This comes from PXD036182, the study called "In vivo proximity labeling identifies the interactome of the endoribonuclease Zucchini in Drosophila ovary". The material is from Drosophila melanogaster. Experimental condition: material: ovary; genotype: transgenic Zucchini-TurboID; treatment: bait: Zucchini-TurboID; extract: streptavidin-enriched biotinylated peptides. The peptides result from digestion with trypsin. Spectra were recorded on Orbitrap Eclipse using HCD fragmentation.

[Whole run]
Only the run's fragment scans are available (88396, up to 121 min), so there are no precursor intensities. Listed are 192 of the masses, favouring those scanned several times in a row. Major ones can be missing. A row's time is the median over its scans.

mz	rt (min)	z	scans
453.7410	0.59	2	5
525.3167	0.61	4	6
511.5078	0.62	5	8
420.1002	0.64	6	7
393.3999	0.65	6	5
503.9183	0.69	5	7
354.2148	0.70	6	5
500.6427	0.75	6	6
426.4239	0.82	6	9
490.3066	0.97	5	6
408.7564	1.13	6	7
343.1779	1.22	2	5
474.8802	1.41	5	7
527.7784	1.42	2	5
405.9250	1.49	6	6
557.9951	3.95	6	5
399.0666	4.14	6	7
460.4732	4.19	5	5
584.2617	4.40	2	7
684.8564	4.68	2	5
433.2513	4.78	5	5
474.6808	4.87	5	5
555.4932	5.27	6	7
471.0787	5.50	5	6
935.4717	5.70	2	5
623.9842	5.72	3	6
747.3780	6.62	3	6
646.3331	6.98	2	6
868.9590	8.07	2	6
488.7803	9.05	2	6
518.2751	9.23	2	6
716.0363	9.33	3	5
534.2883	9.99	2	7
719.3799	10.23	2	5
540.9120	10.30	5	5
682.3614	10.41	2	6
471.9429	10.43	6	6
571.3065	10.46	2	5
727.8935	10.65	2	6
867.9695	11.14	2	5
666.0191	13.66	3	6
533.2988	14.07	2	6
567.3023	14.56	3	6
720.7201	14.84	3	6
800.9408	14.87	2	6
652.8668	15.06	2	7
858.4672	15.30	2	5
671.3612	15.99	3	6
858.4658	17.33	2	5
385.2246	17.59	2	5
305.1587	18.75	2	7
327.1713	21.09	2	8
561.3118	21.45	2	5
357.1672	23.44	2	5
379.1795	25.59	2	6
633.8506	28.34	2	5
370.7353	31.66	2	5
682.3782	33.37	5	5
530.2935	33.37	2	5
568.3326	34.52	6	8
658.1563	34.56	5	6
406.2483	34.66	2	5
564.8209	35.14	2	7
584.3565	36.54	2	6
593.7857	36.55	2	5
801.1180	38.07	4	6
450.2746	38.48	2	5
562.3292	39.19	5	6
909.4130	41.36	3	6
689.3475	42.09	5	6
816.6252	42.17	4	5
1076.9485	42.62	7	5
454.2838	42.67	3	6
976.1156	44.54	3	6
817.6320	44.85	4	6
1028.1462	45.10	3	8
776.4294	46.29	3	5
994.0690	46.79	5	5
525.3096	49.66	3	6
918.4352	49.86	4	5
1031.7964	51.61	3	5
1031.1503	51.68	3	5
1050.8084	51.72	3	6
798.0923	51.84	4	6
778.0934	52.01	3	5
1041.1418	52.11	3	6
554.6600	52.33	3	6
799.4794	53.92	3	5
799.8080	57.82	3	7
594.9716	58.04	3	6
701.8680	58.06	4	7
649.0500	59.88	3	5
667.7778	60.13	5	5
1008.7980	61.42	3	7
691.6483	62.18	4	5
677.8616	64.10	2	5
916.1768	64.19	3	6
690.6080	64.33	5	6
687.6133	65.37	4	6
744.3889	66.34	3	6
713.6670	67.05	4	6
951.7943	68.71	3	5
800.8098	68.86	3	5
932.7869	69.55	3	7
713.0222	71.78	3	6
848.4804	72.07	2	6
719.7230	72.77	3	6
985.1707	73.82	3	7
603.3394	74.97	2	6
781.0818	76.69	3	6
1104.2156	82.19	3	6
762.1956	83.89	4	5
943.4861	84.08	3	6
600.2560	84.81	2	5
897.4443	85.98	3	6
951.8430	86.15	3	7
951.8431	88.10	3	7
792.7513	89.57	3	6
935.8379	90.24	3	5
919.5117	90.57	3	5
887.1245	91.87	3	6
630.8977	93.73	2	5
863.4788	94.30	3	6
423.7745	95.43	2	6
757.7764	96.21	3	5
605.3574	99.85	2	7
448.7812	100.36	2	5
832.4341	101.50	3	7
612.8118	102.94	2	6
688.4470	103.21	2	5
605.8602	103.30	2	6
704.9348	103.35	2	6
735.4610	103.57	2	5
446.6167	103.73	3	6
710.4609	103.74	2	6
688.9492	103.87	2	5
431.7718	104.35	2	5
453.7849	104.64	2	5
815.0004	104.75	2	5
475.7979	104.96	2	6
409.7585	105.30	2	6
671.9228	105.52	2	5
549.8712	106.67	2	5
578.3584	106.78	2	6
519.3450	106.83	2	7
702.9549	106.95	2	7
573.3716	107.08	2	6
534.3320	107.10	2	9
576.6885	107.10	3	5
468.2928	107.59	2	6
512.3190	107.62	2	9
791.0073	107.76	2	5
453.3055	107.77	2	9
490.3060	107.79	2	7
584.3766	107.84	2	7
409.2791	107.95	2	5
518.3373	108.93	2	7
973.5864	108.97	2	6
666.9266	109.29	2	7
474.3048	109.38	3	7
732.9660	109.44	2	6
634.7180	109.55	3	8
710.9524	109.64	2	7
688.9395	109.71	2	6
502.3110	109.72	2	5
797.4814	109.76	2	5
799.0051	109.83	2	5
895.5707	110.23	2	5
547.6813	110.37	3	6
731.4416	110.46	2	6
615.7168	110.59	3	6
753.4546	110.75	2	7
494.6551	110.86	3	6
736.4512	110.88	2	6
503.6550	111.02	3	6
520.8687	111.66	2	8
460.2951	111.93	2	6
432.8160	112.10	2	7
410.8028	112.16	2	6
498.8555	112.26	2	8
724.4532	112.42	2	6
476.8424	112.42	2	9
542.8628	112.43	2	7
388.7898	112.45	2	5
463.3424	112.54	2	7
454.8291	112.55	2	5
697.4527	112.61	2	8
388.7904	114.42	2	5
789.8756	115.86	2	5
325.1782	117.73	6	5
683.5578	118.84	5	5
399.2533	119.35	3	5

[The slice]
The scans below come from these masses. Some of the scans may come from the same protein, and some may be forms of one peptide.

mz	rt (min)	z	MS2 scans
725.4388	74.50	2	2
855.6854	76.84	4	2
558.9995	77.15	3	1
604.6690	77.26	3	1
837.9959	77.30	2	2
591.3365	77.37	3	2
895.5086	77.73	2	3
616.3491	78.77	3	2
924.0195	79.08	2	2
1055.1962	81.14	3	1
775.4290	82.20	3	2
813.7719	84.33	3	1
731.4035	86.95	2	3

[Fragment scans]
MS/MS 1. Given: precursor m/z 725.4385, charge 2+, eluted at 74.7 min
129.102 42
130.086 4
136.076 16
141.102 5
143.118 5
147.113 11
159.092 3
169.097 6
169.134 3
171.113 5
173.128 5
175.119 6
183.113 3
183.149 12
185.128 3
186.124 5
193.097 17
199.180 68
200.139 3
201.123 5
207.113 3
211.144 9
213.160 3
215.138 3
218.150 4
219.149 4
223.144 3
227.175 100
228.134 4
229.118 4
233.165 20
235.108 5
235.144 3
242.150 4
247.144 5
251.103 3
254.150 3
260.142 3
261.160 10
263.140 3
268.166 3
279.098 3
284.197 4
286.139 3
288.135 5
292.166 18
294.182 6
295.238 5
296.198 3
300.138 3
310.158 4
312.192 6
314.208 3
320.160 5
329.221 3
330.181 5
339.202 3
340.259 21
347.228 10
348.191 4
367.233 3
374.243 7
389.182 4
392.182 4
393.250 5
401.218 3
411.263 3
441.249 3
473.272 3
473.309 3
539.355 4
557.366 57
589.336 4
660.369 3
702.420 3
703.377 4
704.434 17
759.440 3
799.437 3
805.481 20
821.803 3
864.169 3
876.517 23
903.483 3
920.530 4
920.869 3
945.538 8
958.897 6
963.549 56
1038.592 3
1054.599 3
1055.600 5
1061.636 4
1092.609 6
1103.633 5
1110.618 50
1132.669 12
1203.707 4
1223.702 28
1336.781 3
Top hit: ILLFSATFPLTVK
Reliability: firm, 99%
Runners-up: none found
Protein: ATP-dependent RNA helicase me31b (me31B, P23128)
Ions assigned:
* 147.113 = y1
* 347.228 = y3
* 557.366 = y5
* 704.434 = y6
* 805.481 = y7
* 876.517 = y8
* 963.549 = y9
* 1110.618 = y10
* 1223.702 = y11
* 1336.781 = y12
* 227.175 = b2
* 340.259 = b3
* 129.102 = y1-H2O
* 130.086 = y1-NH3
* 329.221 = y3-H2O
* 539.355 = y5-H2O
* 945.538 = y9-H2O
* 473.272 = y9-H2O^2+
* 1092.609 = y10-H2O
* 199.180 = a2
* 173.128 = internal TV-CO
* 183.113 = internal TV-H2O
* 183.149 = internal PL-CO
* 201.123 = internal TV
* 207.113 = internal FS-CO
* 211.144 = internal PL
* 215.138 = internal LT
* 233.165 = internal LF-CO
* 235.108 = internal FS
* 261.160 = internal LF
* 294.182 = internal PLT-H2O
* 296.198 = internal LTV-H2O
* 312.192 = internal PLT
* 314.208 = internal LTV
* 320.160 = internal ATF
* 330.181 = internal LFS-H2O
* 348.191 = internal LFS
* 374.243 = internal LLF
* 411.263 = internal PLTV

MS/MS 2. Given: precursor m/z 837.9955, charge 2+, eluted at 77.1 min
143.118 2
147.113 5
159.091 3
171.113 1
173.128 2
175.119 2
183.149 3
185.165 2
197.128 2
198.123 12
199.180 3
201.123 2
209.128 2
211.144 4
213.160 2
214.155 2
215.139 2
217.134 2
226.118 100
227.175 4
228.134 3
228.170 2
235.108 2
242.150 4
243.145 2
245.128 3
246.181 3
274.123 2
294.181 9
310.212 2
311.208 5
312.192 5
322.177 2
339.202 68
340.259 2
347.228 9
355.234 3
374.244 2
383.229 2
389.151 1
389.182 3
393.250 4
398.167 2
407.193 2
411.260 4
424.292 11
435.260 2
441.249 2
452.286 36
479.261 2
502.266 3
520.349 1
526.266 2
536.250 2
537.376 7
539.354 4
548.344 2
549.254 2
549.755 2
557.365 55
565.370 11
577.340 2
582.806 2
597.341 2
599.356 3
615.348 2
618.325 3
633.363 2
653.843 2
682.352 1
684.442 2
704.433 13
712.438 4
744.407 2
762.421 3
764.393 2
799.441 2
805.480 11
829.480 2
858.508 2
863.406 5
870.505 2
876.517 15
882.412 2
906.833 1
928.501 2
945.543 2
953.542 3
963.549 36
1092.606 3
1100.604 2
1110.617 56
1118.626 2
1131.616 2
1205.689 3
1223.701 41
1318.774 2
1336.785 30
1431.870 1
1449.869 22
Compared with scan 1, the neutral mass is about 225.11 Da heavier. Shared peaks include that scan's y5, y6, y7, y8, y9, y10, y11 and y12. Shifted by that mass: that scan's b2 to 452.286 (b4 here), b3 to 565.370 (b5 here).
Top hit: PQILLFSATFPLTVK
Reliability: firm, 99%
Runners-up: none found
Protein: ATP-dependent RNA helicase me31b (me31B, P23128)
Ions assigned:
* 147.113 = y1
* 246.181 = y2
* 347.228 = y3
* 557.365 = y5
* 704.433 = y6
* 805.480 = y7
* 876.517 = y8
* 963.549 = y9
* 1110.617 = y10
* 1223.701 = y11
* 1336.785 = y12
* 1449.869 = y13
* 226.118 = b2
* 339.202 = b3
* 452.286 = b4
* 565.370 = b5
* 712.438 = b6
* 870.505 = b8
* 1118.626 = b10
* 228.170 = y2-H2O
* 539.354 = y5-H2O
* 858.508 = y8-H2O
* 945.543 = y9-H2O
* 1092.606 = y10-H2O
* 1205.689 = y11-H2O
* 1318.774 = y12-H2O
* 1431.870 = y13-H2O
* 322.177 = b3-NH3
* 435.260 = b4-NH3
* 548.344 = b5-NH3
* 953.542 = b9-H2O
* 1100.604 = b10-H2O
* 198.123 = a2
* 311.208 = a3
* 424.292 = a4
* 537.376 = a5
* 684.442 = a6
* 829.480 = parent-NH3^2+
* 173.128 = internal TV-CO
* 183.149 = internal PL-CO
* 197.128 = internal LT-H2O
* 199.180 = internal IL-CO
* 201.123 = internal TV
* 211.144 = internal PL
* 214.155 = internal QI-CO
* 215.139 = internal LT
* 217.134 = internal FP-CO
* 227.175 = internal IL
* 235.108 = internal FS
* 242.150 = internal QI
* 245.128 = internal FP
* 294.181 = internal PLT-H2O
* 312.192 = internal PLT
* 340.259 = internal ILL
* 355.234 = internal QIL
* 374.244 = internal LLF
* 407.193 = internal FSAT
* 411.260 = internal PLTV

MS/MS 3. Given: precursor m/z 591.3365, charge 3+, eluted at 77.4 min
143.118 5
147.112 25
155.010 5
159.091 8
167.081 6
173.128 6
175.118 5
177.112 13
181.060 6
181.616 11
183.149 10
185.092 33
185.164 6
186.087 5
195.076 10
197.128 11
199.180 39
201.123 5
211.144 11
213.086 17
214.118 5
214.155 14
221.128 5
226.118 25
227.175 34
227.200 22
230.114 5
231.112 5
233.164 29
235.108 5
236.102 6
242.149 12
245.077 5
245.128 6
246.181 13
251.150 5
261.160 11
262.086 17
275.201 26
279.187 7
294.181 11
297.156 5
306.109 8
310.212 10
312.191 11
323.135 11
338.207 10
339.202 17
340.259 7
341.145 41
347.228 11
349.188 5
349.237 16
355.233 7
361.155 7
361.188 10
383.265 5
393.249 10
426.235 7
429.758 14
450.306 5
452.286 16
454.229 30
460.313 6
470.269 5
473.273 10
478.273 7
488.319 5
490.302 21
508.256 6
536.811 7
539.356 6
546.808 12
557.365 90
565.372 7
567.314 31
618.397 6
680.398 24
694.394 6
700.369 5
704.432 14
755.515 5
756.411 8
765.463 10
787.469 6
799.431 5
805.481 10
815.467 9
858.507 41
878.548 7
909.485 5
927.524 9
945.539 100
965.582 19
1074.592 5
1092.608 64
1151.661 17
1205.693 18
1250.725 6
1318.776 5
Against scan 2, this peptide measures about 97.01 Da heavier. Shared peaks include scan 2's y1, y2, y3, y5 and y6.
Top hit: DPQILLFSAT(-18.01)FPLTVK
Reliability: fair, 65%
Runners-up: DPQILLFS(-18.01)ATFPLTVK, speculative, 20%
Positional isomers that this scan does not fully resolve.
Protein: ATP-dependent RNA helicase me31b (me31B, P23128)
Ions assigned for the leading candidate:
* 147.112 = y1
* 246.181 = y2
* 347.228 = y3
* 460.313 = y4
* 557.365 = y5
* 279.187 = y5^2+
* 704.432 = y6
* 787.469 = y7
* 858.507 = y8
* 429.758 = y8^2+
* 945.539 = y9
* 473.273 = y9^2+
* 1092.608 = y10
* 546.808 = y10^2+
* 1205.693 = y11
* 1318.776 = y12
* 213.086 = b2
* 341.145 = b3
* 454.229 = b4
* 567.314 = b5
* 680.398 = b6
* 539.356 = y5-H2O
* 927.524 = y9-H2O
* 1074.592 = y10-H2O
* 195.076 = b2-H2O
* 323.135 = b3-H2O
* 185.092 = a2
* 426.235 = a4
* 173.128 = internal TV-CO
* 183.149 = internal PL-CO
* 199.180 = internal IL-CO
* 201.123 = internal TV
* 211.144 = internal PL
* 214.155 = internal QI-CO
* 226.118 = internal PQ
* 227.175 = internal IL
* 231.112 = internal T(-18.01)F
* 233.164 = internal LF-CO
* 235.108 = internal FS
* 242.149 = internal QI
* 245.128 = internal FP
* 261.160 = internal LF
* 294.181 = internal PLT-H2O
* 312.191 = internal PLT
* 339.202 = internal PQI
* 340.259 = internal ILL
* 355.233 = internal QIL
* 452.286 = internal PQIL
* 565.372 = internal PQILL

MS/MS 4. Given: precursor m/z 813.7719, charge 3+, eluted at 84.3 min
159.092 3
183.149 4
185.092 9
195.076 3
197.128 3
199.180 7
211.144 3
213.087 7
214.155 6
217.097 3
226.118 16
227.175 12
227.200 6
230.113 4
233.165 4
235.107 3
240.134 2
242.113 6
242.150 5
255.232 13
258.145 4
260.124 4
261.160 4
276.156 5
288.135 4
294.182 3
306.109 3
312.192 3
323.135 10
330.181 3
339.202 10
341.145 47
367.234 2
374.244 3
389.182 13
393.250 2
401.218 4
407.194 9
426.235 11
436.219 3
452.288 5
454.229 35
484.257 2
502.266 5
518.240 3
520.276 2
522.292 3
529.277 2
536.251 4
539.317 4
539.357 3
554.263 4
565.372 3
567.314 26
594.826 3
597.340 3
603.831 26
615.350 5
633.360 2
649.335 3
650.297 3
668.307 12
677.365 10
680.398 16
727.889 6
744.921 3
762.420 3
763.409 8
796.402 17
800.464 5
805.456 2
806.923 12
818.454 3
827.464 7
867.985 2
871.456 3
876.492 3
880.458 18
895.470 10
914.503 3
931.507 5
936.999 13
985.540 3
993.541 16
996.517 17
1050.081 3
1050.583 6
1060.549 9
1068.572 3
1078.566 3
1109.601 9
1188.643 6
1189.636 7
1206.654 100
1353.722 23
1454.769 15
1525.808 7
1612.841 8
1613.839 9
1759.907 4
Top hit: DPQILLFSATFPLTVKNFMEK
Reliability: firm, 99%
Runners-up: none found
Protein: ATP-dependent RNA helicase me31b (me31B, P23128)
Ions assigned:
* 276.156 = y2
* 407.194 = y3
* 554.263 = y4
* 668.307 = y5
* 796.402 = y6
* 895.470 = y7
* 996.517 = y8
* 1109.601 = y9
* 1206.654 = y10
* 603.831 = y10^2+
* 1353.722 = y11
* 677.365 = y11^2+
* 1454.769 = y12
* 727.889 = y12^2+
* 1525.808 = y13
* 763.409 = y13^2+
* 1612.841 = y14
* 806.923 = y14^2+
* 1759.907 = y15
* 880.458 = y15^2+
* 936.999 = y16^2+
* 993.541 = y17^2+
* 1050.081 = y18^2+
* 213.087 = b2
* 341.145 = b3
* 454.229 = b4
* 567.314 = b5
* 680.398 = b6
* 827.464 = b7
* 914.503 = b8
* 985.540 = b9
* 258.145 = y2-H2O
* 389.182 = y3-H2O
* 536.251 = y4-H2O
* 650.297 = y5-H2O
* 1188.643 = y10-H2O
* 1189.636 = y10-NH3
* 594.826 = y10-H2O^2+
* 871.456 = y15-H2O^2+
* 195.076 = b2-H2O
* 323.135 = b3-H2O
* 436.219 = b4-H2O
* 1068.572 = b10-H2O
* 185.092 = a2
* 426.235 = a4
* 539.317 = a5
* 183.149 = internal PL-CO
* 199.180 = internal IL-CO
* 211.144 = internal PL
* 214.155 = internal QI-CO
* 217.097 = internal FS-H2O
* 226.118 = internal PQ
* 227.175 = internal IL
* 233.165 = internal LF-CO
* 235.107 = internal FS
* 242.113 = internal SAT-H2O
* 242.150 = internal QI
* 260.124 = internal SAT
* 261.160 = internal LF
* 294.182 = internal PLT-H2O
* 312.192 = internal PLT
* 339.202 = internal PQI
* 374.244 = internal LLF
* 452.288 = internal PQIL
* 539.357 = internal PLTVK
* 565.372 = internal PQILL
* 1050.583 = y18^2+ isotope
* 1613.839 = y14 isotope

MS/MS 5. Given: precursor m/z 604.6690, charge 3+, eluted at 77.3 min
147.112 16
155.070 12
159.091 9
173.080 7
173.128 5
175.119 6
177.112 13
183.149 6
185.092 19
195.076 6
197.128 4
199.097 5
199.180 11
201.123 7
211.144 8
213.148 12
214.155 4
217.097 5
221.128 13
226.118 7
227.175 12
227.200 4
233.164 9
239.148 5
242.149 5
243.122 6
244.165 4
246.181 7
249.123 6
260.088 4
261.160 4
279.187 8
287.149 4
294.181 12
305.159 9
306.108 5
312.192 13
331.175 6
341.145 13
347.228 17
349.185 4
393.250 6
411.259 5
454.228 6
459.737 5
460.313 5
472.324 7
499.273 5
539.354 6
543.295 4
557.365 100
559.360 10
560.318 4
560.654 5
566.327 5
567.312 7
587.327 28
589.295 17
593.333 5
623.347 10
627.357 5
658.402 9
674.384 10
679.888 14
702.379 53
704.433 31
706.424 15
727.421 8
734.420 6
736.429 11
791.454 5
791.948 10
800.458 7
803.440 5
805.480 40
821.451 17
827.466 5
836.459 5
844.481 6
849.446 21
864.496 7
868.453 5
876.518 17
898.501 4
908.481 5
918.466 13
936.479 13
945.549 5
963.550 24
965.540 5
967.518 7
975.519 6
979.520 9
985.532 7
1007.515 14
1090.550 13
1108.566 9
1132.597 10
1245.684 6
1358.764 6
Top hit: not identified

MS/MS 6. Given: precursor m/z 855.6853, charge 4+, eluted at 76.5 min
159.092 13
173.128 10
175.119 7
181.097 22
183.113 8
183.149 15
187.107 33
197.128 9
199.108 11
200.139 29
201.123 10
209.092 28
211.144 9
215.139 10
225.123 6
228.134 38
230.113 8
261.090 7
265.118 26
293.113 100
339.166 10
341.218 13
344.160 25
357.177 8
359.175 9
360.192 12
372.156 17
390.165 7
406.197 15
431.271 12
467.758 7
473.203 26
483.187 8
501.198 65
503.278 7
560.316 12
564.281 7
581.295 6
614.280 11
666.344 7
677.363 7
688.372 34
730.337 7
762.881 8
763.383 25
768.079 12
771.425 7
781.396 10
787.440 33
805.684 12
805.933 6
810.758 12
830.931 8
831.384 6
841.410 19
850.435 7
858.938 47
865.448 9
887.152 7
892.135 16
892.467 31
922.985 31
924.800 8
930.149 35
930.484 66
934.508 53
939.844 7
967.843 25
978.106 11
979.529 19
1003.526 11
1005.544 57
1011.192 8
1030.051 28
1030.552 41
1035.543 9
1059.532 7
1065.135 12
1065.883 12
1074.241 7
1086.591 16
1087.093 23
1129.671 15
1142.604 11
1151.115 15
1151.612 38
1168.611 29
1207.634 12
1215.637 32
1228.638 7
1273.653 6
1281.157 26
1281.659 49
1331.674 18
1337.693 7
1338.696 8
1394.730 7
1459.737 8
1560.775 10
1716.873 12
Top hit: EPYEINLMEELTLKGVTQYYAFVQERQK
Reliability: firm, 99%
Runners-up: none found
Protein: ATP-dependent RNA helicase me31b (me31B, P23128)
Ions assigned:
* 431.271 = y3
* 560.316 = y4
* 688.372 = y5
* 787.440 = y6
* 934.508 = y7
* 467.758 = y7^2+
* 1005.544 = y8
* 503.278 = y8^2+
* 1168.611 = y9
* 1331.674 = y10
* 666.344 = y10^2+
* 1459.737 = y11
* 1560.775 = y12
* 1716.873 = y14
* 858.938 = y14^2+
* 922.985 = y15^2+
* 979.529 = y16^2+
* 1030.051 = y17^2+
* 1086.591 = y18^2+
* 1151.115 = y19^2+
* 1215.637 = y20^2+
* 810.758 = y20^3+
* 1281.157 = y21^2+
* 1337.693 = y22^2+
* 892.135 = y22^3+
* 1394.730 = y23^2+
* 930.149 = y23^3+
* 967.843 = y24^3+
* 390.165 = b3
* 930.484 = b16^2+
* 1142.604 = y19-NH3^2+
* 209.092 = b2-H2O
* 372.156 = b3-H2O
* 501.198 = b4-H2O
* 614.280 = b5-H2O
* 841.410 = b7-H2O
* 199.108 = a2
* 173.128 = internal VT-CO
* 183.113 = internal VT-H2O
* 197.128 = internal LT-H2O
* 200.139 = internal IN-CO
* 201.123 = internal VT
* 215.139 = internal LT
* 228.134 = internal IN
* 230.113 = internal TQ
* 261.090 = internal ME
* 265.118 = internal YE-CO
* 293.113 = internal YE
* 339.166 = internal EIN-H2O
* 341.218 = internal INL
* 357.177 = internal EIN
* 359.175 = internal NLM
* 406.197 = internal YEI
* 892.467 = y22^3+ isotope
* 1030.552 = y17^2+ isotope
* 1087.093 = y18^2+ isotope
* 1151.612 = y19^2+ isotope
* 1281.659 = y21^2+ isotope

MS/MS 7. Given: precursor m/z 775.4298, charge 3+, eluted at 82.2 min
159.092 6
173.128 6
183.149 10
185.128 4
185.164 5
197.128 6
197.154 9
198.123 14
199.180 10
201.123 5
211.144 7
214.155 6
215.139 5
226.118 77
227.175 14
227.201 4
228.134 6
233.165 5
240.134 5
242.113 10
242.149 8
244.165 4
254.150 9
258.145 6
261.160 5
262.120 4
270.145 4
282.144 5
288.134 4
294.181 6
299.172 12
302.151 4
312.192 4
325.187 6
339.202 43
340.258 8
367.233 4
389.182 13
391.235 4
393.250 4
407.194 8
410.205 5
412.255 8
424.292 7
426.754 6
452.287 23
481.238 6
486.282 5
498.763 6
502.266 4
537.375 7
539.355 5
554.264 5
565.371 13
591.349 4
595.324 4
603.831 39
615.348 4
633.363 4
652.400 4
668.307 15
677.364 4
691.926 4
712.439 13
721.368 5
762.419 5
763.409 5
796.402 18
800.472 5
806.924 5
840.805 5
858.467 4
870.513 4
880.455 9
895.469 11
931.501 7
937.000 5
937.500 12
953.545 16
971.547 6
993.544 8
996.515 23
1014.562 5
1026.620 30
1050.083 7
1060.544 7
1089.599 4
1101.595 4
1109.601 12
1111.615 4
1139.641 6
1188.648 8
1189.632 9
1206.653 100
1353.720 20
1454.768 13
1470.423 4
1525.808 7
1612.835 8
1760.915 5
Against scan 4, this peptide measures about 115.03 Da lighter. Shared peaks include scan 4's y13, y13^2+, y14, y14^2+, y15^2+, y16^2+, y17^2+ and y18^2+. Shifted by that mass: scan 4's b3 to 226.118 (b2 here), b4 to 339.202 (b3 here), b5 to 452.287 (b4 here), b6 to 565.371 (b5 here), b7 to 712.439 (b6 here).
Top hit: PQILLFSATFPLTVKNFMEK
Reliability: firm, 99%
Runners-up: none found
Protein: ATP-dependent RNA helicase me31b (me31B, P23128)
Ions assigned:
* 407.194 = y3
* 554.264 = y4
* 668.307 = y5
* 796.402 = y6
* 895.469 = y7
* 996.515 = y8
* 498.763 = y8^2+
* 1109.601 = y9
* 1206.653 = y10
* 603.831 = y10^2+
* 1353.720 = y11
* 677.364 = y11^2+
* 1454.768 = y12
* 1525.808 = y13
* 763.409 = y13^2+
* 1612.835 = y14
* 806.924 = y14^2+
* 880.455 = y15^2+
* 937.000 = y16^2+
* 993.544 = y17^2+
* 1050.083 = y18^2+
* 226.118 = b2
* 339.202 = b3
* 452.287 = b4
* 565.371 = b5
* 712.439 = b6
* 870.513 = b8
* 971.547 = b9
* 258.145 = y2-H2O
* 389.182 = y3-H2O
* 1188.648 = y10-H2O
* 1189.632 = y10-NH3
* 953.545 = b9-H2O
* 1101.595 = b10-NH3
* 198.123 = a2
* 424.292 = a4
* 537.375 = a5
* 173.128 = internal TV-CO
* 183.149 = internal PL-CO
* 197.128 = internal LT-H2O
* 199.180 = internal IL-CO
* 201.123 = internal TV
* 211.144 = internal PL
* 214.155 = internal QI-CO
* 215.139 = internal LT
* 227.175 = internal IL
* 233.165 = internal LF-CO
* 242.149 = internal QI
* 261.160 = internal LF
* 262.120 = internal NF
* 294.181 = internal PLT-H2O
* 312.192 = internal PLT
* 340.258 = internal ILL
* 539.355 = internal PLTVK
* 937.500 = y16^2+ isotope

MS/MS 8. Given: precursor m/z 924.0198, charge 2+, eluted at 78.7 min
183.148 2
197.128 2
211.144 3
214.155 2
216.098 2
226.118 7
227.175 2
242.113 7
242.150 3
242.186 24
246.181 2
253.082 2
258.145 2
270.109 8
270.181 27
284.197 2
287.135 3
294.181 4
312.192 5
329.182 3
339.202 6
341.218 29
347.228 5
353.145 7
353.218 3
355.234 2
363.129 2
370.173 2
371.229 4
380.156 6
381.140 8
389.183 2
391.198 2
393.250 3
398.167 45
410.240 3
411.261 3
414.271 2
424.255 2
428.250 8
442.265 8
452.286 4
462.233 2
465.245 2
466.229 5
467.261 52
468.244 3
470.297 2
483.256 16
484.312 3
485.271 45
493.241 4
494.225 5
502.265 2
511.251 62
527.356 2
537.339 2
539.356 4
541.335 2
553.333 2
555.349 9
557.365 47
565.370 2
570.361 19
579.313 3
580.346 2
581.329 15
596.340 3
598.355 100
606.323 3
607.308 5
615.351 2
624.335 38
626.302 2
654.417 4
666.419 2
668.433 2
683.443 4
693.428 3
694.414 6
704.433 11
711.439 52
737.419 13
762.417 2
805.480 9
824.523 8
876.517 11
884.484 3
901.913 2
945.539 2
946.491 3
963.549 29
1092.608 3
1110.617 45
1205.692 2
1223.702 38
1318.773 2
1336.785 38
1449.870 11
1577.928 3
Against scan 2, this peptide measures about 172.05 Da heavier. The peaks in common include that scan's y6, y7, y8, y9, y10, y11, y12 and y13. Shifted by that mass: scan 2's b2 to 398.167 (b3 here), b3 to 511.251 (b4 here), b4 to 624.335 (b5 here), b5 to 737.419 (b6 here), b6 to 884.484 (b7 here).
Top hit: (+57.02)-DPQILLFSATFPLTVK
Reliability: fair, 65%
Runners-up: none found
Protein: ATP-dependent RNA helicase me31b (me31B, P23128), if the peptide is right
Ions assigned:
* 246.181 = y2
* 347.228 = y3
* 557.365 = y5
* 704.433 = y6
* 805.480 = y7
* 876.517 = y8
* 963.549 = y9
* 1110.617 = y10
* 1223.702 = y11
* 1336.785 = y12
* 1449.870 = y13
* 1577.928 = y14
* 270.109 = b2
* 398.167 = b3
* 511.251 = b4
* 624.335 = b5
* 737.419 = b6
* 884.484 = b7
* 539.356 = y5-H2O
* 945.539 = y9-H2O
* 1092.608 = y10-H2O
* 1205.692 = y11-H2O
* 1318.773 = y12-H2O
* 380.156 = b3-H2O
* 381.140 = b3-NH3
* 493.241 = b4-H2O
* 494.225 = b4-NH3
* 606.323 = b5-H2O
* 607.308 = b5-NH3
* 242.113 = a2
* 370.173 = a3
* 483.256 = a4
* 596.340 = a5
* 183.148 = internal PL-CO
* 211.144 = internal PL
* 214.155 = internal QI-CO
* 226.118 = internal PQ
* 227.175 = internal IL
* 242.150 = internal QI
* 294.181 = internal PLT-H2O
* 312.192 = internal PLT
* 339.202 = internal PQI
* 355.234 = internal QIL
* 411.261 = internal PLTV
* 452.286 = internal PQIL
* 565.370 = internal PQILL

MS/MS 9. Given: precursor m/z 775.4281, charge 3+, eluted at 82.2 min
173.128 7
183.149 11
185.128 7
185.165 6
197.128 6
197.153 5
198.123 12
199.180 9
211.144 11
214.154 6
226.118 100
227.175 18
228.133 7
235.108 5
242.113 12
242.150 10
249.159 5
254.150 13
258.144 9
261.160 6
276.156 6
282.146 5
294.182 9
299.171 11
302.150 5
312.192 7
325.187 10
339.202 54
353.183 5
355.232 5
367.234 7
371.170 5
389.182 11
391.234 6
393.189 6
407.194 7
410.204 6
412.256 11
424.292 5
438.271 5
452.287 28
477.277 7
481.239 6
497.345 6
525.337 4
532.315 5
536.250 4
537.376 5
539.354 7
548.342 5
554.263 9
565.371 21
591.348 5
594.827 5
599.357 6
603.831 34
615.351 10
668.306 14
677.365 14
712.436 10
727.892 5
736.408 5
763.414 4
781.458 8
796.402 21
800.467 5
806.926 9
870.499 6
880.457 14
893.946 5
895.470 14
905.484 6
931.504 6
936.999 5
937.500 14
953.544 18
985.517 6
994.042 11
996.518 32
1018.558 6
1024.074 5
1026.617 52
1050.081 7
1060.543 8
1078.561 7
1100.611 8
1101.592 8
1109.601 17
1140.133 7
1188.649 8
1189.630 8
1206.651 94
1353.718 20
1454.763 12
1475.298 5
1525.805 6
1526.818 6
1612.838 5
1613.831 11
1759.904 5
Same precursor as scan 7 and at about the same time. Shared peaks include that scan's y12, y13, y13^2+, y14, y14^2+, y15^2+, y16^2+ and y18^2+.
Top hit: PQILLFSATFPLTVKNFMEK
Reliability: firm, 99%
Runners-up: none found
Protein: ATP-dependent RNA helicase me31b (me31B, P23128)
Ions assigned:
* 276.156 = y2
* 407.194 = y3
* 554.263 = y4
* 668.306 = y5
* 796.402 = y6
* 895.470 = y7
* 996.518 = y8
* 1109.601 = y9
* 1206.651 = y10
* 603.831 = y10^2+
* 1353.718 = y11
* 677.365 = y11^2+
* 1454.763 = y12
* 727.892 = y12^2+
* 1525.805 = y13
* 763.414 = y13^2+
* 1612.838 = y14
* 806.926 = y14^2+
* 1759.904 = y15
* 880.457 = y15^2+
* 936.999 = y16^2+
* 1050.081 = y18^2+
* 226.118 = b2
* 339.202 = b3
* 452.287 = b4
* 565.371 = b5
* 712.436 = b6
* 258.144 = y2-H2O
* 389.182 = y3-H2O
* 536.250 = y4-H2O
* 1188.649 = y10-H2O
* 1189.630 = y10-NH3
* 594.827 = y10-H2O^2+
* 548.342 = b5-NH3
* 781.458 = b7-H2O
* 953.544 = b9-H2O
* 1100.611 = b10-H2O
* 1101.592 = b10-NH3
* 198.123 = a2
* 424.292 = a4
* 537.376 = a5
* 183.149 = internal PL-CO
* 199.180 = internal IL-CO
* 211.144 = internal PL
* 214.154 = internal QI-CO
* 227.175 = internal IL
* 235.108 = internal FS
* 242.150 = internal QI
* 261.160 = internal LF
* 294.182 = internal PLT-H2O
* 312.192 = internal PLT
* 355.232 = internal QIL
* 539.354 = internal PLTVK
* 1526.818 = y13 isotope

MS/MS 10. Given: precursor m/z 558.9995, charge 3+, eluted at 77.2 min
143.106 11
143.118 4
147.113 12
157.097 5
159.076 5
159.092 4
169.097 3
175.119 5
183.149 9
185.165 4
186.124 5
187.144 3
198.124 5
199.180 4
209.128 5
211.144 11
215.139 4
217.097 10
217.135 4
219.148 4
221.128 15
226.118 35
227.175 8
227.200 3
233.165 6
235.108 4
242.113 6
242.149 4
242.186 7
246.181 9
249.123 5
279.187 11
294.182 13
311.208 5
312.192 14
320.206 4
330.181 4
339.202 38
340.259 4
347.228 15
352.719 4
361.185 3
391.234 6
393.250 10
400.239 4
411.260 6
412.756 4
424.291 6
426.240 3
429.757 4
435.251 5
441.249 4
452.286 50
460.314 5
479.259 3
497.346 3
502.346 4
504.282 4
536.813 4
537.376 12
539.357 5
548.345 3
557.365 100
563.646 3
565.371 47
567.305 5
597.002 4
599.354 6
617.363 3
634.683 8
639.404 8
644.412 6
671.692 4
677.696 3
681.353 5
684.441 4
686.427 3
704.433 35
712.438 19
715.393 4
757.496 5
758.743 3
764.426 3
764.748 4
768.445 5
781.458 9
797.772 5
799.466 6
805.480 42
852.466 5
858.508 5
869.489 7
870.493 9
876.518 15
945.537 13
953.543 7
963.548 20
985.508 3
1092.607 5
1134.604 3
The same neutral mass as scan 2, at another charge and at about the same time. The peaks in common include that scan's y1, y2, y3, y5, y6, y7, y8 and y9.
Top hit: PQILLFSATFPLTVK
Reliability: firm, 99%
Runners-up: none found
Protein: ATP-dependent RNA helicase me31b (me31B, P23128)
Ions assigned:
* 147.113 = y1
* 246.181 = y2
* 347.228 = y3
* 460.314 = y4
* 557.365 = y5
* 279.187 = y5^2+
* 704.433 = y6
* 352.719 = y6^2+
* 805.480 = y7
* 876.518 = y8
* 963.548 = y9
* 226.118 = b2
* 339.202 = b3
* 452.286 = b4
* 565.371 = b5
* 712.438 = b6
* 799.466 = b7
* 539.357 = y5-H2O
* 686.427 = y6-H2O
* 858.508 = y8-H2O
* 429.757 = y8-H2O^2+
* 945.537 = y9-H2O
* 1092.607 = y10-H2O
* 548.345 = b5-NH3
* 781.458 = b7-H2O
* 953.543 = b9-H2O
* 198.124 = a2
* 311.208 = a3
* 424.291 = a4
* 537.376 = a5
* 684.441 = a6
* 159.076 = internal SA
* 183.149 = internal PL-CO
* 187.144 = internal LT-CO
* 199.180 = internal IL-CO
* 211.144 = internal PL
* 215.139 = internal LT
* 217.097 = internal FS-H2O
* 221.128 = internal TF-CO
* 227.175 = internal IL
* 235.108 = internal FS
* 242.149 = internal QI
* 249.123 = internal TF
* 294.182 = internal PLT-H2O
* 312.192 = internal PLT
* 340.259 = internal ILL
* 411.260 = internal PLTV

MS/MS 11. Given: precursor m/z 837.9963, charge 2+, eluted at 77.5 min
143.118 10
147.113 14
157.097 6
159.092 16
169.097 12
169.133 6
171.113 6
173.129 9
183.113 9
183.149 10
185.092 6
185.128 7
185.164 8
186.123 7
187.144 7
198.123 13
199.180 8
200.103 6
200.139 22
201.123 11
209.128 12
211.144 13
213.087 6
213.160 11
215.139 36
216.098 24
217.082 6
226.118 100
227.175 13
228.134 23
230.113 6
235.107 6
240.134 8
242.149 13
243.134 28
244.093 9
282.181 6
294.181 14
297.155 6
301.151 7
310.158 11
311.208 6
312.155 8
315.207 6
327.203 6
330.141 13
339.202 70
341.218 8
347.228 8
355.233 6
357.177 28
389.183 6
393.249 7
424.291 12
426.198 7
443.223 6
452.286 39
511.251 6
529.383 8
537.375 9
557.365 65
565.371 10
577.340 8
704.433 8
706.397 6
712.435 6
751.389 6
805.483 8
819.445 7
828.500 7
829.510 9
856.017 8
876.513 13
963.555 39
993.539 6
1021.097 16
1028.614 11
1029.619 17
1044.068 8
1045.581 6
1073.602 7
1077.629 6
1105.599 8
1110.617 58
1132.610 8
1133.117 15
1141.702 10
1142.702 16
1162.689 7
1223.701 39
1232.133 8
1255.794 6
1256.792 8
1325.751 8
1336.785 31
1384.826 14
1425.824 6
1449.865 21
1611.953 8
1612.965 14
Same neutral mass as scan 10, at another charge and at about the same time. Recurring here: scan 10's b6, y1, y3, y5, y6, y7, y8 and y9.
Top hit: PQILLFSATFPLTVK
Reliability: firm, 99%
Runners-up: none found
Protein: ATP-dependent RNA helicase me31b (me31B, P23128)
Ions assigned:
* 147.113 = y1
* 347.228 = y3
* 557.365 = y5
* 704.433 = y6
* 805.483 = y7
* 876.513 = y8
* 963.555 = y9
* 1110.617 = y10
* 1223.701 = y11
* 1336.785 = y12
* 1449.865 = y13
* 226.118 = b2
* 339.202 = b3
* 452.286 = b4
* 565.371 = b5
* 712.435 = b6
* 198.123 = a2
* 311.208 = a3
* 424.291 = a4
* 537.375 = a5
* 173.129 = internal TV-CO
* 183.113 = internal TV-H2O
* 183.149 = internal PL-CO
* 187.144 = internal LT-CO
* 199.180 = internal IL-CO
* 201.123 = internal TV
* 211.144 = internal PL
* 215.139 = internal LT
* 227.175 = internal IL
* 235.107 = internal FS
* 242.149 = internal QI
* 355.233 = internal QIL

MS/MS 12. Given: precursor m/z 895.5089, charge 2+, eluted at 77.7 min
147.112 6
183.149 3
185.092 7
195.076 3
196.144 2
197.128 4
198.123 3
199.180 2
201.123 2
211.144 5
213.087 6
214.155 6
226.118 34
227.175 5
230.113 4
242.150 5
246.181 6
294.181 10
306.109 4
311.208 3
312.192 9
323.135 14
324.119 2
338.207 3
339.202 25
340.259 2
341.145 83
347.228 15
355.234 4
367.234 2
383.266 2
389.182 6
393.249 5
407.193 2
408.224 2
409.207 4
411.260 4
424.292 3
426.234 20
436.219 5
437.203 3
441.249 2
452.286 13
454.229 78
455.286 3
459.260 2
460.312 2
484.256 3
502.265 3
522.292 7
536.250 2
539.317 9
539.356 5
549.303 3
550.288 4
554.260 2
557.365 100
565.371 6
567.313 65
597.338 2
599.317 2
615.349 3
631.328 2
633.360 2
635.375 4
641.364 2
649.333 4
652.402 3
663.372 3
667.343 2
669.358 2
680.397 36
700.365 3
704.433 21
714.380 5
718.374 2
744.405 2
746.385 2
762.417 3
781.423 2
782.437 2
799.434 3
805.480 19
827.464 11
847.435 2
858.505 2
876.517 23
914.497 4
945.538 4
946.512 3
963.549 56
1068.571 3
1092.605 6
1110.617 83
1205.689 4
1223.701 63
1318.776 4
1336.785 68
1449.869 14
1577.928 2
Relative to scan 11, this peptide measures about 115.03 Da heavier. The peaks in common include scan 11's y6, y7, y8, y9, y10, y11, y12 and y13. Shifted by that mass: scan 11's b2 to 341.145 (b3 here), b3 to 454.229 (b4 here), b4 to 567.313 (b5 here), b5 to 680.397 (b6 here), b6 to 827.464 (b7 here).
Top hit: DPQILLFSATFPLTVK
Reliability: firm, 99%
Runners-up: none found
Protein: ATP-dependent RNA helicase me31b (me31B, P23128)
Ions assigned:
* 147.112 = y1
* 246.181 = y2
* 347.228 = y3
* 460.312 = y4
* 557.365 = y5
* 704.433 = y6
* 805.480 = y7
* 876.517 = y8
* 963.549 = y9
* 1110.617 = y10
* 1223.701 = y11
* 1336.785 = y12
* 1449.869 = y13
* 1577.928 = y14
* 213.087 = b2
* 341.145 = b3
* 454.229 = b4
* 567.313 = b5
* 680.397 = b6
* 827.464 = b7
* 914.497 = b8
* 539.356 = y5-H2O
* 858.505 = y8-H2O
* 945.538 = y9-H2O
* 1092.605 = y10-H2O
* 1205.689 = y11-H2O
* 1318.776 = y12-H2O
* 195.076 = b2-H2O
* 323.135 = b3-H2O
* 324.119 = b3-NH3
* 436.219 = b4-H2O
* 437.203 = b4-NH3
* 549.303 = b5-H2O
* 550.288 = b5-NH3
* 663.372 = b6-NH3
* 1068.571 = b10-H2O
* 185.092 = a2
* 426.234 = a4
* 539.317 = a5
* 652.402 = a6
* 183.149 = internal PL-CO
* 198.123 = internal PQ-CO
* 199.180 = internal IL-CO
* 201.123 = internal TV
* 211.144 = internal PL
* 214.155 = internal QI-CO
* 226.118 = internal PQ
* 227.175 = internal IL
* 242.150 = internal QI
* 294.181 = internal PLT-H2O
* 312.192 = internal PLT
* 339.202 = internal PQI
* 340.259 = internal ILL
* 355.234 = internal QIL
* 407.193 = internal FSAT
* 411.260 = internal PLTV
* 452.286 = internal PQIL
* 459.260 = internal TFPL
* 565.371 = internal PQILL

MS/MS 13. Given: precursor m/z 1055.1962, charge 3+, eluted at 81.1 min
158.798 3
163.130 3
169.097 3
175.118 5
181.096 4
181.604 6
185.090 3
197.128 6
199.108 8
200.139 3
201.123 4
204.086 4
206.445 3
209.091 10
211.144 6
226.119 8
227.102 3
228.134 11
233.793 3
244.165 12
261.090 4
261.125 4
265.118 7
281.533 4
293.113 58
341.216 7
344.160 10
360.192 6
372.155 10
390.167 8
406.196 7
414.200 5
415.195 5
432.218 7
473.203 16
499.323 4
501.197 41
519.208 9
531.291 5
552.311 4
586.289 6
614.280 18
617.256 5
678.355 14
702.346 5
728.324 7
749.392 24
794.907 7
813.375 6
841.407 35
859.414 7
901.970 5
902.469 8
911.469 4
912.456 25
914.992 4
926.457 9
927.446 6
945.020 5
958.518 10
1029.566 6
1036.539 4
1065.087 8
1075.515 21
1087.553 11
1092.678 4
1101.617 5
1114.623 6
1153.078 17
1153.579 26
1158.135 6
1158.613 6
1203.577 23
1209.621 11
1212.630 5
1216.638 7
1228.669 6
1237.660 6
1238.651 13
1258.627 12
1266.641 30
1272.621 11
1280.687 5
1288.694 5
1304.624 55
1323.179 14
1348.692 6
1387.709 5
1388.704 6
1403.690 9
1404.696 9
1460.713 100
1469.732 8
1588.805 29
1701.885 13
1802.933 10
Against scan 6, the neutral mass is about 256.15 Da lighter. Recurring here: scan 6's b3. Shifted by that mass: that scan's y5 to 432.218 (y3 here), y6 to 531.291 (y4 here), y7 to 678.355 (y5 here), y8 to 749.392 (y6 here), y9 to 912.456 (y7 here).
Top hit: EPYEINLMEELTLKGVTQYYAFVQER
Reliability: firm, 99%
Runners-up: none found
Protein: ATP-dependent RNA helicase me31b (me31B, P23128)
Ions assigned:
* 175.118 = y1
* 432.218 = y3
* 531.291 = y4
* 678.355 = y5
* 749.392 = y6
* 912.456 = y7
* 1075.515 = y8
* 1203.577 = y9
* 1304.624 = y10
* 1403.690 = y11
* 702.346 = y11^2+
* 1460.713 = y12
* 1588.805 = y13
* 794.907 = y13^2+
* 1701.885 = y14
* 1802.933 = y15
* 901.970 = y15^2+
* 958.518 = y16^2+
* 1087.553 = y18^2+
* 1153.078 = y19^2+
* 1209.621 = y20^2+
* 1266.641 = y21^2+
* 1323.179 = y22^2+
* 1387.709 = y23^2+
* 227.102 = b2
* 390.167 = b3
* 519.208 = b4
* 859.414 = b7
* 415.195 = y3-NH3
* 209.091 = b2-H2O
* 372.155 = b3-H2O
* 501.197 = b4-H2O
* 614.280 = b5-H2O
* 728.324 = b6-H2O
* 841.407 = b7-H2O
* 199.108 = a2
* 200.139 = internal IN-CO
* 201.123 = internal VT
* 228.134 = internal IN
* 261.090 = internal ME
* 265.118 = internal YE-CO
* 293.113 = internal YE
* 341.216 = internal INL
* 406.196 = internal YEI
* 902.469 = y15^2+ isotope
* 1153.579 = y19^2+ isotope
* 1404.696 = y11 isotope

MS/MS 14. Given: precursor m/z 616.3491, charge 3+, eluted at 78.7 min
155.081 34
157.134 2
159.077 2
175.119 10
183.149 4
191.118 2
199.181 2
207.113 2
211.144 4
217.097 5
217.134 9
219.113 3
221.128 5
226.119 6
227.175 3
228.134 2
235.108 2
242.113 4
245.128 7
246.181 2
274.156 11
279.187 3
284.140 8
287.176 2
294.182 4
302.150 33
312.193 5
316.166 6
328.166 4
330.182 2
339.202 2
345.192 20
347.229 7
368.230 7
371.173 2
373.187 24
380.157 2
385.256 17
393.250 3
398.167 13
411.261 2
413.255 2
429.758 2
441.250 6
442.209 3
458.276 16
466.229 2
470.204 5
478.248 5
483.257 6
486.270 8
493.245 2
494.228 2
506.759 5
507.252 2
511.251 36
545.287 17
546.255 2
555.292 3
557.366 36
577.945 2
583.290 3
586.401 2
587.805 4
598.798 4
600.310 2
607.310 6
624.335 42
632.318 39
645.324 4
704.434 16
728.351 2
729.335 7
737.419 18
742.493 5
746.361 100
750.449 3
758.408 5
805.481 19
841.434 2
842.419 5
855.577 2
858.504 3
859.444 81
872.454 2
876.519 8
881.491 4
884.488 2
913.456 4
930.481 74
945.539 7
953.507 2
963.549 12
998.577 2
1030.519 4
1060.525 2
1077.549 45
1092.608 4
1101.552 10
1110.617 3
Compared with scan 12, the neutral mass is about 57.02 Da heavier. Shared peaks include scan 12's y2, y3, y5, y6, y7, y8, y9 and y10. Shifted by that mass: scan 12's b3 to 398.167, b4 to 511.251, b5 to 624.335, b6 to 737.419, b7 to 884.488.
Top hit: (+57.02)-DPQILLFSATFPLTVK
Reliability: fair, 70%
Runners-up: none found
Protein: ATP-dependent RNA helicase me31b (me31B, P23128), if the peptide is right
Ions assigned:
* 246.181 = y2
* 347.229 = y3
* 557.366 = y5
* 279.187 = y5^2+
* 704.434 = y6
* 805.481 = y7
* 876.519 = y8
* 963.549 = y9
* 1110.617 = y10
* 398.167 = b3
* 511.251 = b4
* 624.335 = b5
* 737.419 = b6
* 884.488 = b7
* 858.504 = y8-H2O
* 429.758 = y8-H2O^2+
* 945.539 = y9-H2O
* 1092.608 = y10-H2O
* 380.157 = b3-H2O
* 493.245 = b4-H2O
* 494.228 = b4-NH3
* 607.310 = b5-NH3
* 953.507 = b8-H2O
* 242.113 = a2
* 483.257 = a4
* 294.182 = internal PLT-H2O
* 312.193 = internal PLT
* 339.202 = internal PQI
* 411.261 = internal PLTV

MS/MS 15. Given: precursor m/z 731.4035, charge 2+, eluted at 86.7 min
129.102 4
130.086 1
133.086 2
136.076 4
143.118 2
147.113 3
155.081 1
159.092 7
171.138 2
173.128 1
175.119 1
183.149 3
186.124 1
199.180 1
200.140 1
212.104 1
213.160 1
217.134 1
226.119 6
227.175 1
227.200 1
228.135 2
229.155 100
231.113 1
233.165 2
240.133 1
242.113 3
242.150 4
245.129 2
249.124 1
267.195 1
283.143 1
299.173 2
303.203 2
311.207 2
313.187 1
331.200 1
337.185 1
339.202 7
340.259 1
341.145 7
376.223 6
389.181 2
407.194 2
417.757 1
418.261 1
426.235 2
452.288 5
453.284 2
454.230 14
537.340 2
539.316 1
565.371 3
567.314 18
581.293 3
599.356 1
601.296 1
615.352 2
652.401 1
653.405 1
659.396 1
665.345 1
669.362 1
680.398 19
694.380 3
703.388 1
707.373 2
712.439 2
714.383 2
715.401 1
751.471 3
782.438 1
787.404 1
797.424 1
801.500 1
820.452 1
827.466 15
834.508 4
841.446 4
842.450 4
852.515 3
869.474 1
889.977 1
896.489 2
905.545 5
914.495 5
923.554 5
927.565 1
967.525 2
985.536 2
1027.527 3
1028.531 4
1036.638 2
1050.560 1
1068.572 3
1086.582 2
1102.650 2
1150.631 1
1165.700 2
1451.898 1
Compared with scan 12, this peptide measures about 328.21 Da lighter. The peaks in common include that scan's b3, b4, b5, b6, b7 and b8. Shifted by that mass: scan 12's y5 to 229.155 (y2 here), y6 to 376.223 (y3 here).
Top hit: DPQILLFSATFPL
Reliability: firm, 99%
Runners-up: none found
Protein: ATP-dependent RNA helicase me31b (me31B, P23128)
Ions assigned:
* 229.155 = y2
* 376.223 = y3
* 341.145 = b3
* 454.230 = b4
* 567.314 = b5
* 680.398 = b6
* 827.466 = b7
* 914.495 = b8
* 985.536 = b9
* 1086.582 = b10
* 896.489 = b8-H2O
* 967.525 = b9-H2O
* 1068.572 = b10-H2O
* 426.235 = a4
* 539.316 = a5
* 652.401 = a6
* 199.180 = internal IL-CO
* 217.134 = internal FP-CO
* 226.119 = internal PQ
* 227.175 = internal IL
* 231.113 = internal TF-H2O
* 242.150 = internal QI
* 245.129 = internal FP
* 249.124 = internal TF
* 339.202 = internal PQI
* 340.259 = internal ILL
* 407.194 = internal FSAT
* 452.288 = internal PQIL
* 565.371 = internal PQILL
* 712.439 = internal PQILLF

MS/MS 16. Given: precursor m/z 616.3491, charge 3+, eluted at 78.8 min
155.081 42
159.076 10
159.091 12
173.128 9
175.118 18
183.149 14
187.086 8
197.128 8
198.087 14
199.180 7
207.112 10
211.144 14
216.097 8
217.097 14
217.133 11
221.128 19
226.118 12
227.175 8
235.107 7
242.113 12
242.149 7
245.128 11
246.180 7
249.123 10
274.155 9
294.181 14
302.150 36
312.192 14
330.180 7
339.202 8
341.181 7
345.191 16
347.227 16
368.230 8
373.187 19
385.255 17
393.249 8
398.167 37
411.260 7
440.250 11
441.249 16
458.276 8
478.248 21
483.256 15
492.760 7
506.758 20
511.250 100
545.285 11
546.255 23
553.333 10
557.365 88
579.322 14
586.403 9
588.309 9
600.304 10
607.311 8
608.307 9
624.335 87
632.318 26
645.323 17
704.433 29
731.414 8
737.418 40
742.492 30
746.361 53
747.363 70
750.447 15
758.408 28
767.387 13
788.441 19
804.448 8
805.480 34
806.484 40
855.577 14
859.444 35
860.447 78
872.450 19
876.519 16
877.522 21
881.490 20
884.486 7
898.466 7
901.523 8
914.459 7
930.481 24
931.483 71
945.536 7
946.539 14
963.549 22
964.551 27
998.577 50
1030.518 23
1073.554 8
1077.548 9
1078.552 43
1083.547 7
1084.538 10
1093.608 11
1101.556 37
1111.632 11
Compared with scan 12, this peptide measures about 57.02 Da heavier. Recurring here: that scan's y2, y3, y5, y6, y7, y8 and y9. Moved by the same mass: scan 12's b3 to 398.167, b4 to 511.250, b5 to 624.335, b6 to 737.418, b7 to 884.486.
Top hit: (+57.02)-DPQILLFSATFPLTVK
Reliability: fair, 75%
Runners-up: none found
Protein: ATP-dependent RNA helicase me31b (me31B, P23128), if the peptide is right
Ions assigned:
* 246.180 = y2
* 347.227 = y3
* 557.365 = y5
* 704.433 = y6
* 805.480 = y7
* 876.519 = y8
* 963.549 = y9
* 398.167 = b3
* 511.250 = b4
* 624.335 = b5
* 737.418 = b6
* 884.486 = b7
* 945.536 = y9-H2O
* 607.311 = b5-NH3
* 242.113 = a2
* 483.256 = a4
* 294.181 = internal PLT-H2O
* 312.192 = internal PLT
* 339.202 = internal PQI
* 411.260 = internal PLTV

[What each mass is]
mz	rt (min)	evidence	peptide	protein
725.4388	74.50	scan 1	ILLFSATFPLTVK	me31B
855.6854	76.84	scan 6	EPYEINLMEELTLKGVTQYYAFVQERQK	me31B
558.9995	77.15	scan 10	PQILLFSATFPLTVK	me31B
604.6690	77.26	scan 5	unassigned	-
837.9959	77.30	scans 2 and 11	PQILLFSATFPLTVK	me31B
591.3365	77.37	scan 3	DPQILLFSAT(-18.01)FPLTVK (site uncertain)	me31B
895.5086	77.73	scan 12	DPQILLFSATFPLTVK	me31B
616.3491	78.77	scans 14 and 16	(+57.02)-DPQILLFSATFPLTVK (uncertain)	me31B, if the peptide is right
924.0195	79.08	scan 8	(+57.02)-DPQILLFSATFPLTVK (uncertain)	me31B, if the peptide is right
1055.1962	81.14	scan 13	EPYEINLMEELTLKGVTQYYAFVQER	me31B
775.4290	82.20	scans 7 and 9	PQILLFSATFPLTVKNFMEK	me31B
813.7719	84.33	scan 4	DPQILLFSATFPLTVKNFMEK	me31B
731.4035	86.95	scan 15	DPQILLFSATFPL	me31B

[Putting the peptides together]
- Scans 1, 2, 3, 4, 6, 7, 9, 10, 11, 12, 13 and 15: 8 peptides of ATP-dependent RNA helicase me31b (me31B, P23128). These scans cover residues 231-251 and 255-282 of its 459 residues. Scans 8, 14 and 16 may belong here too.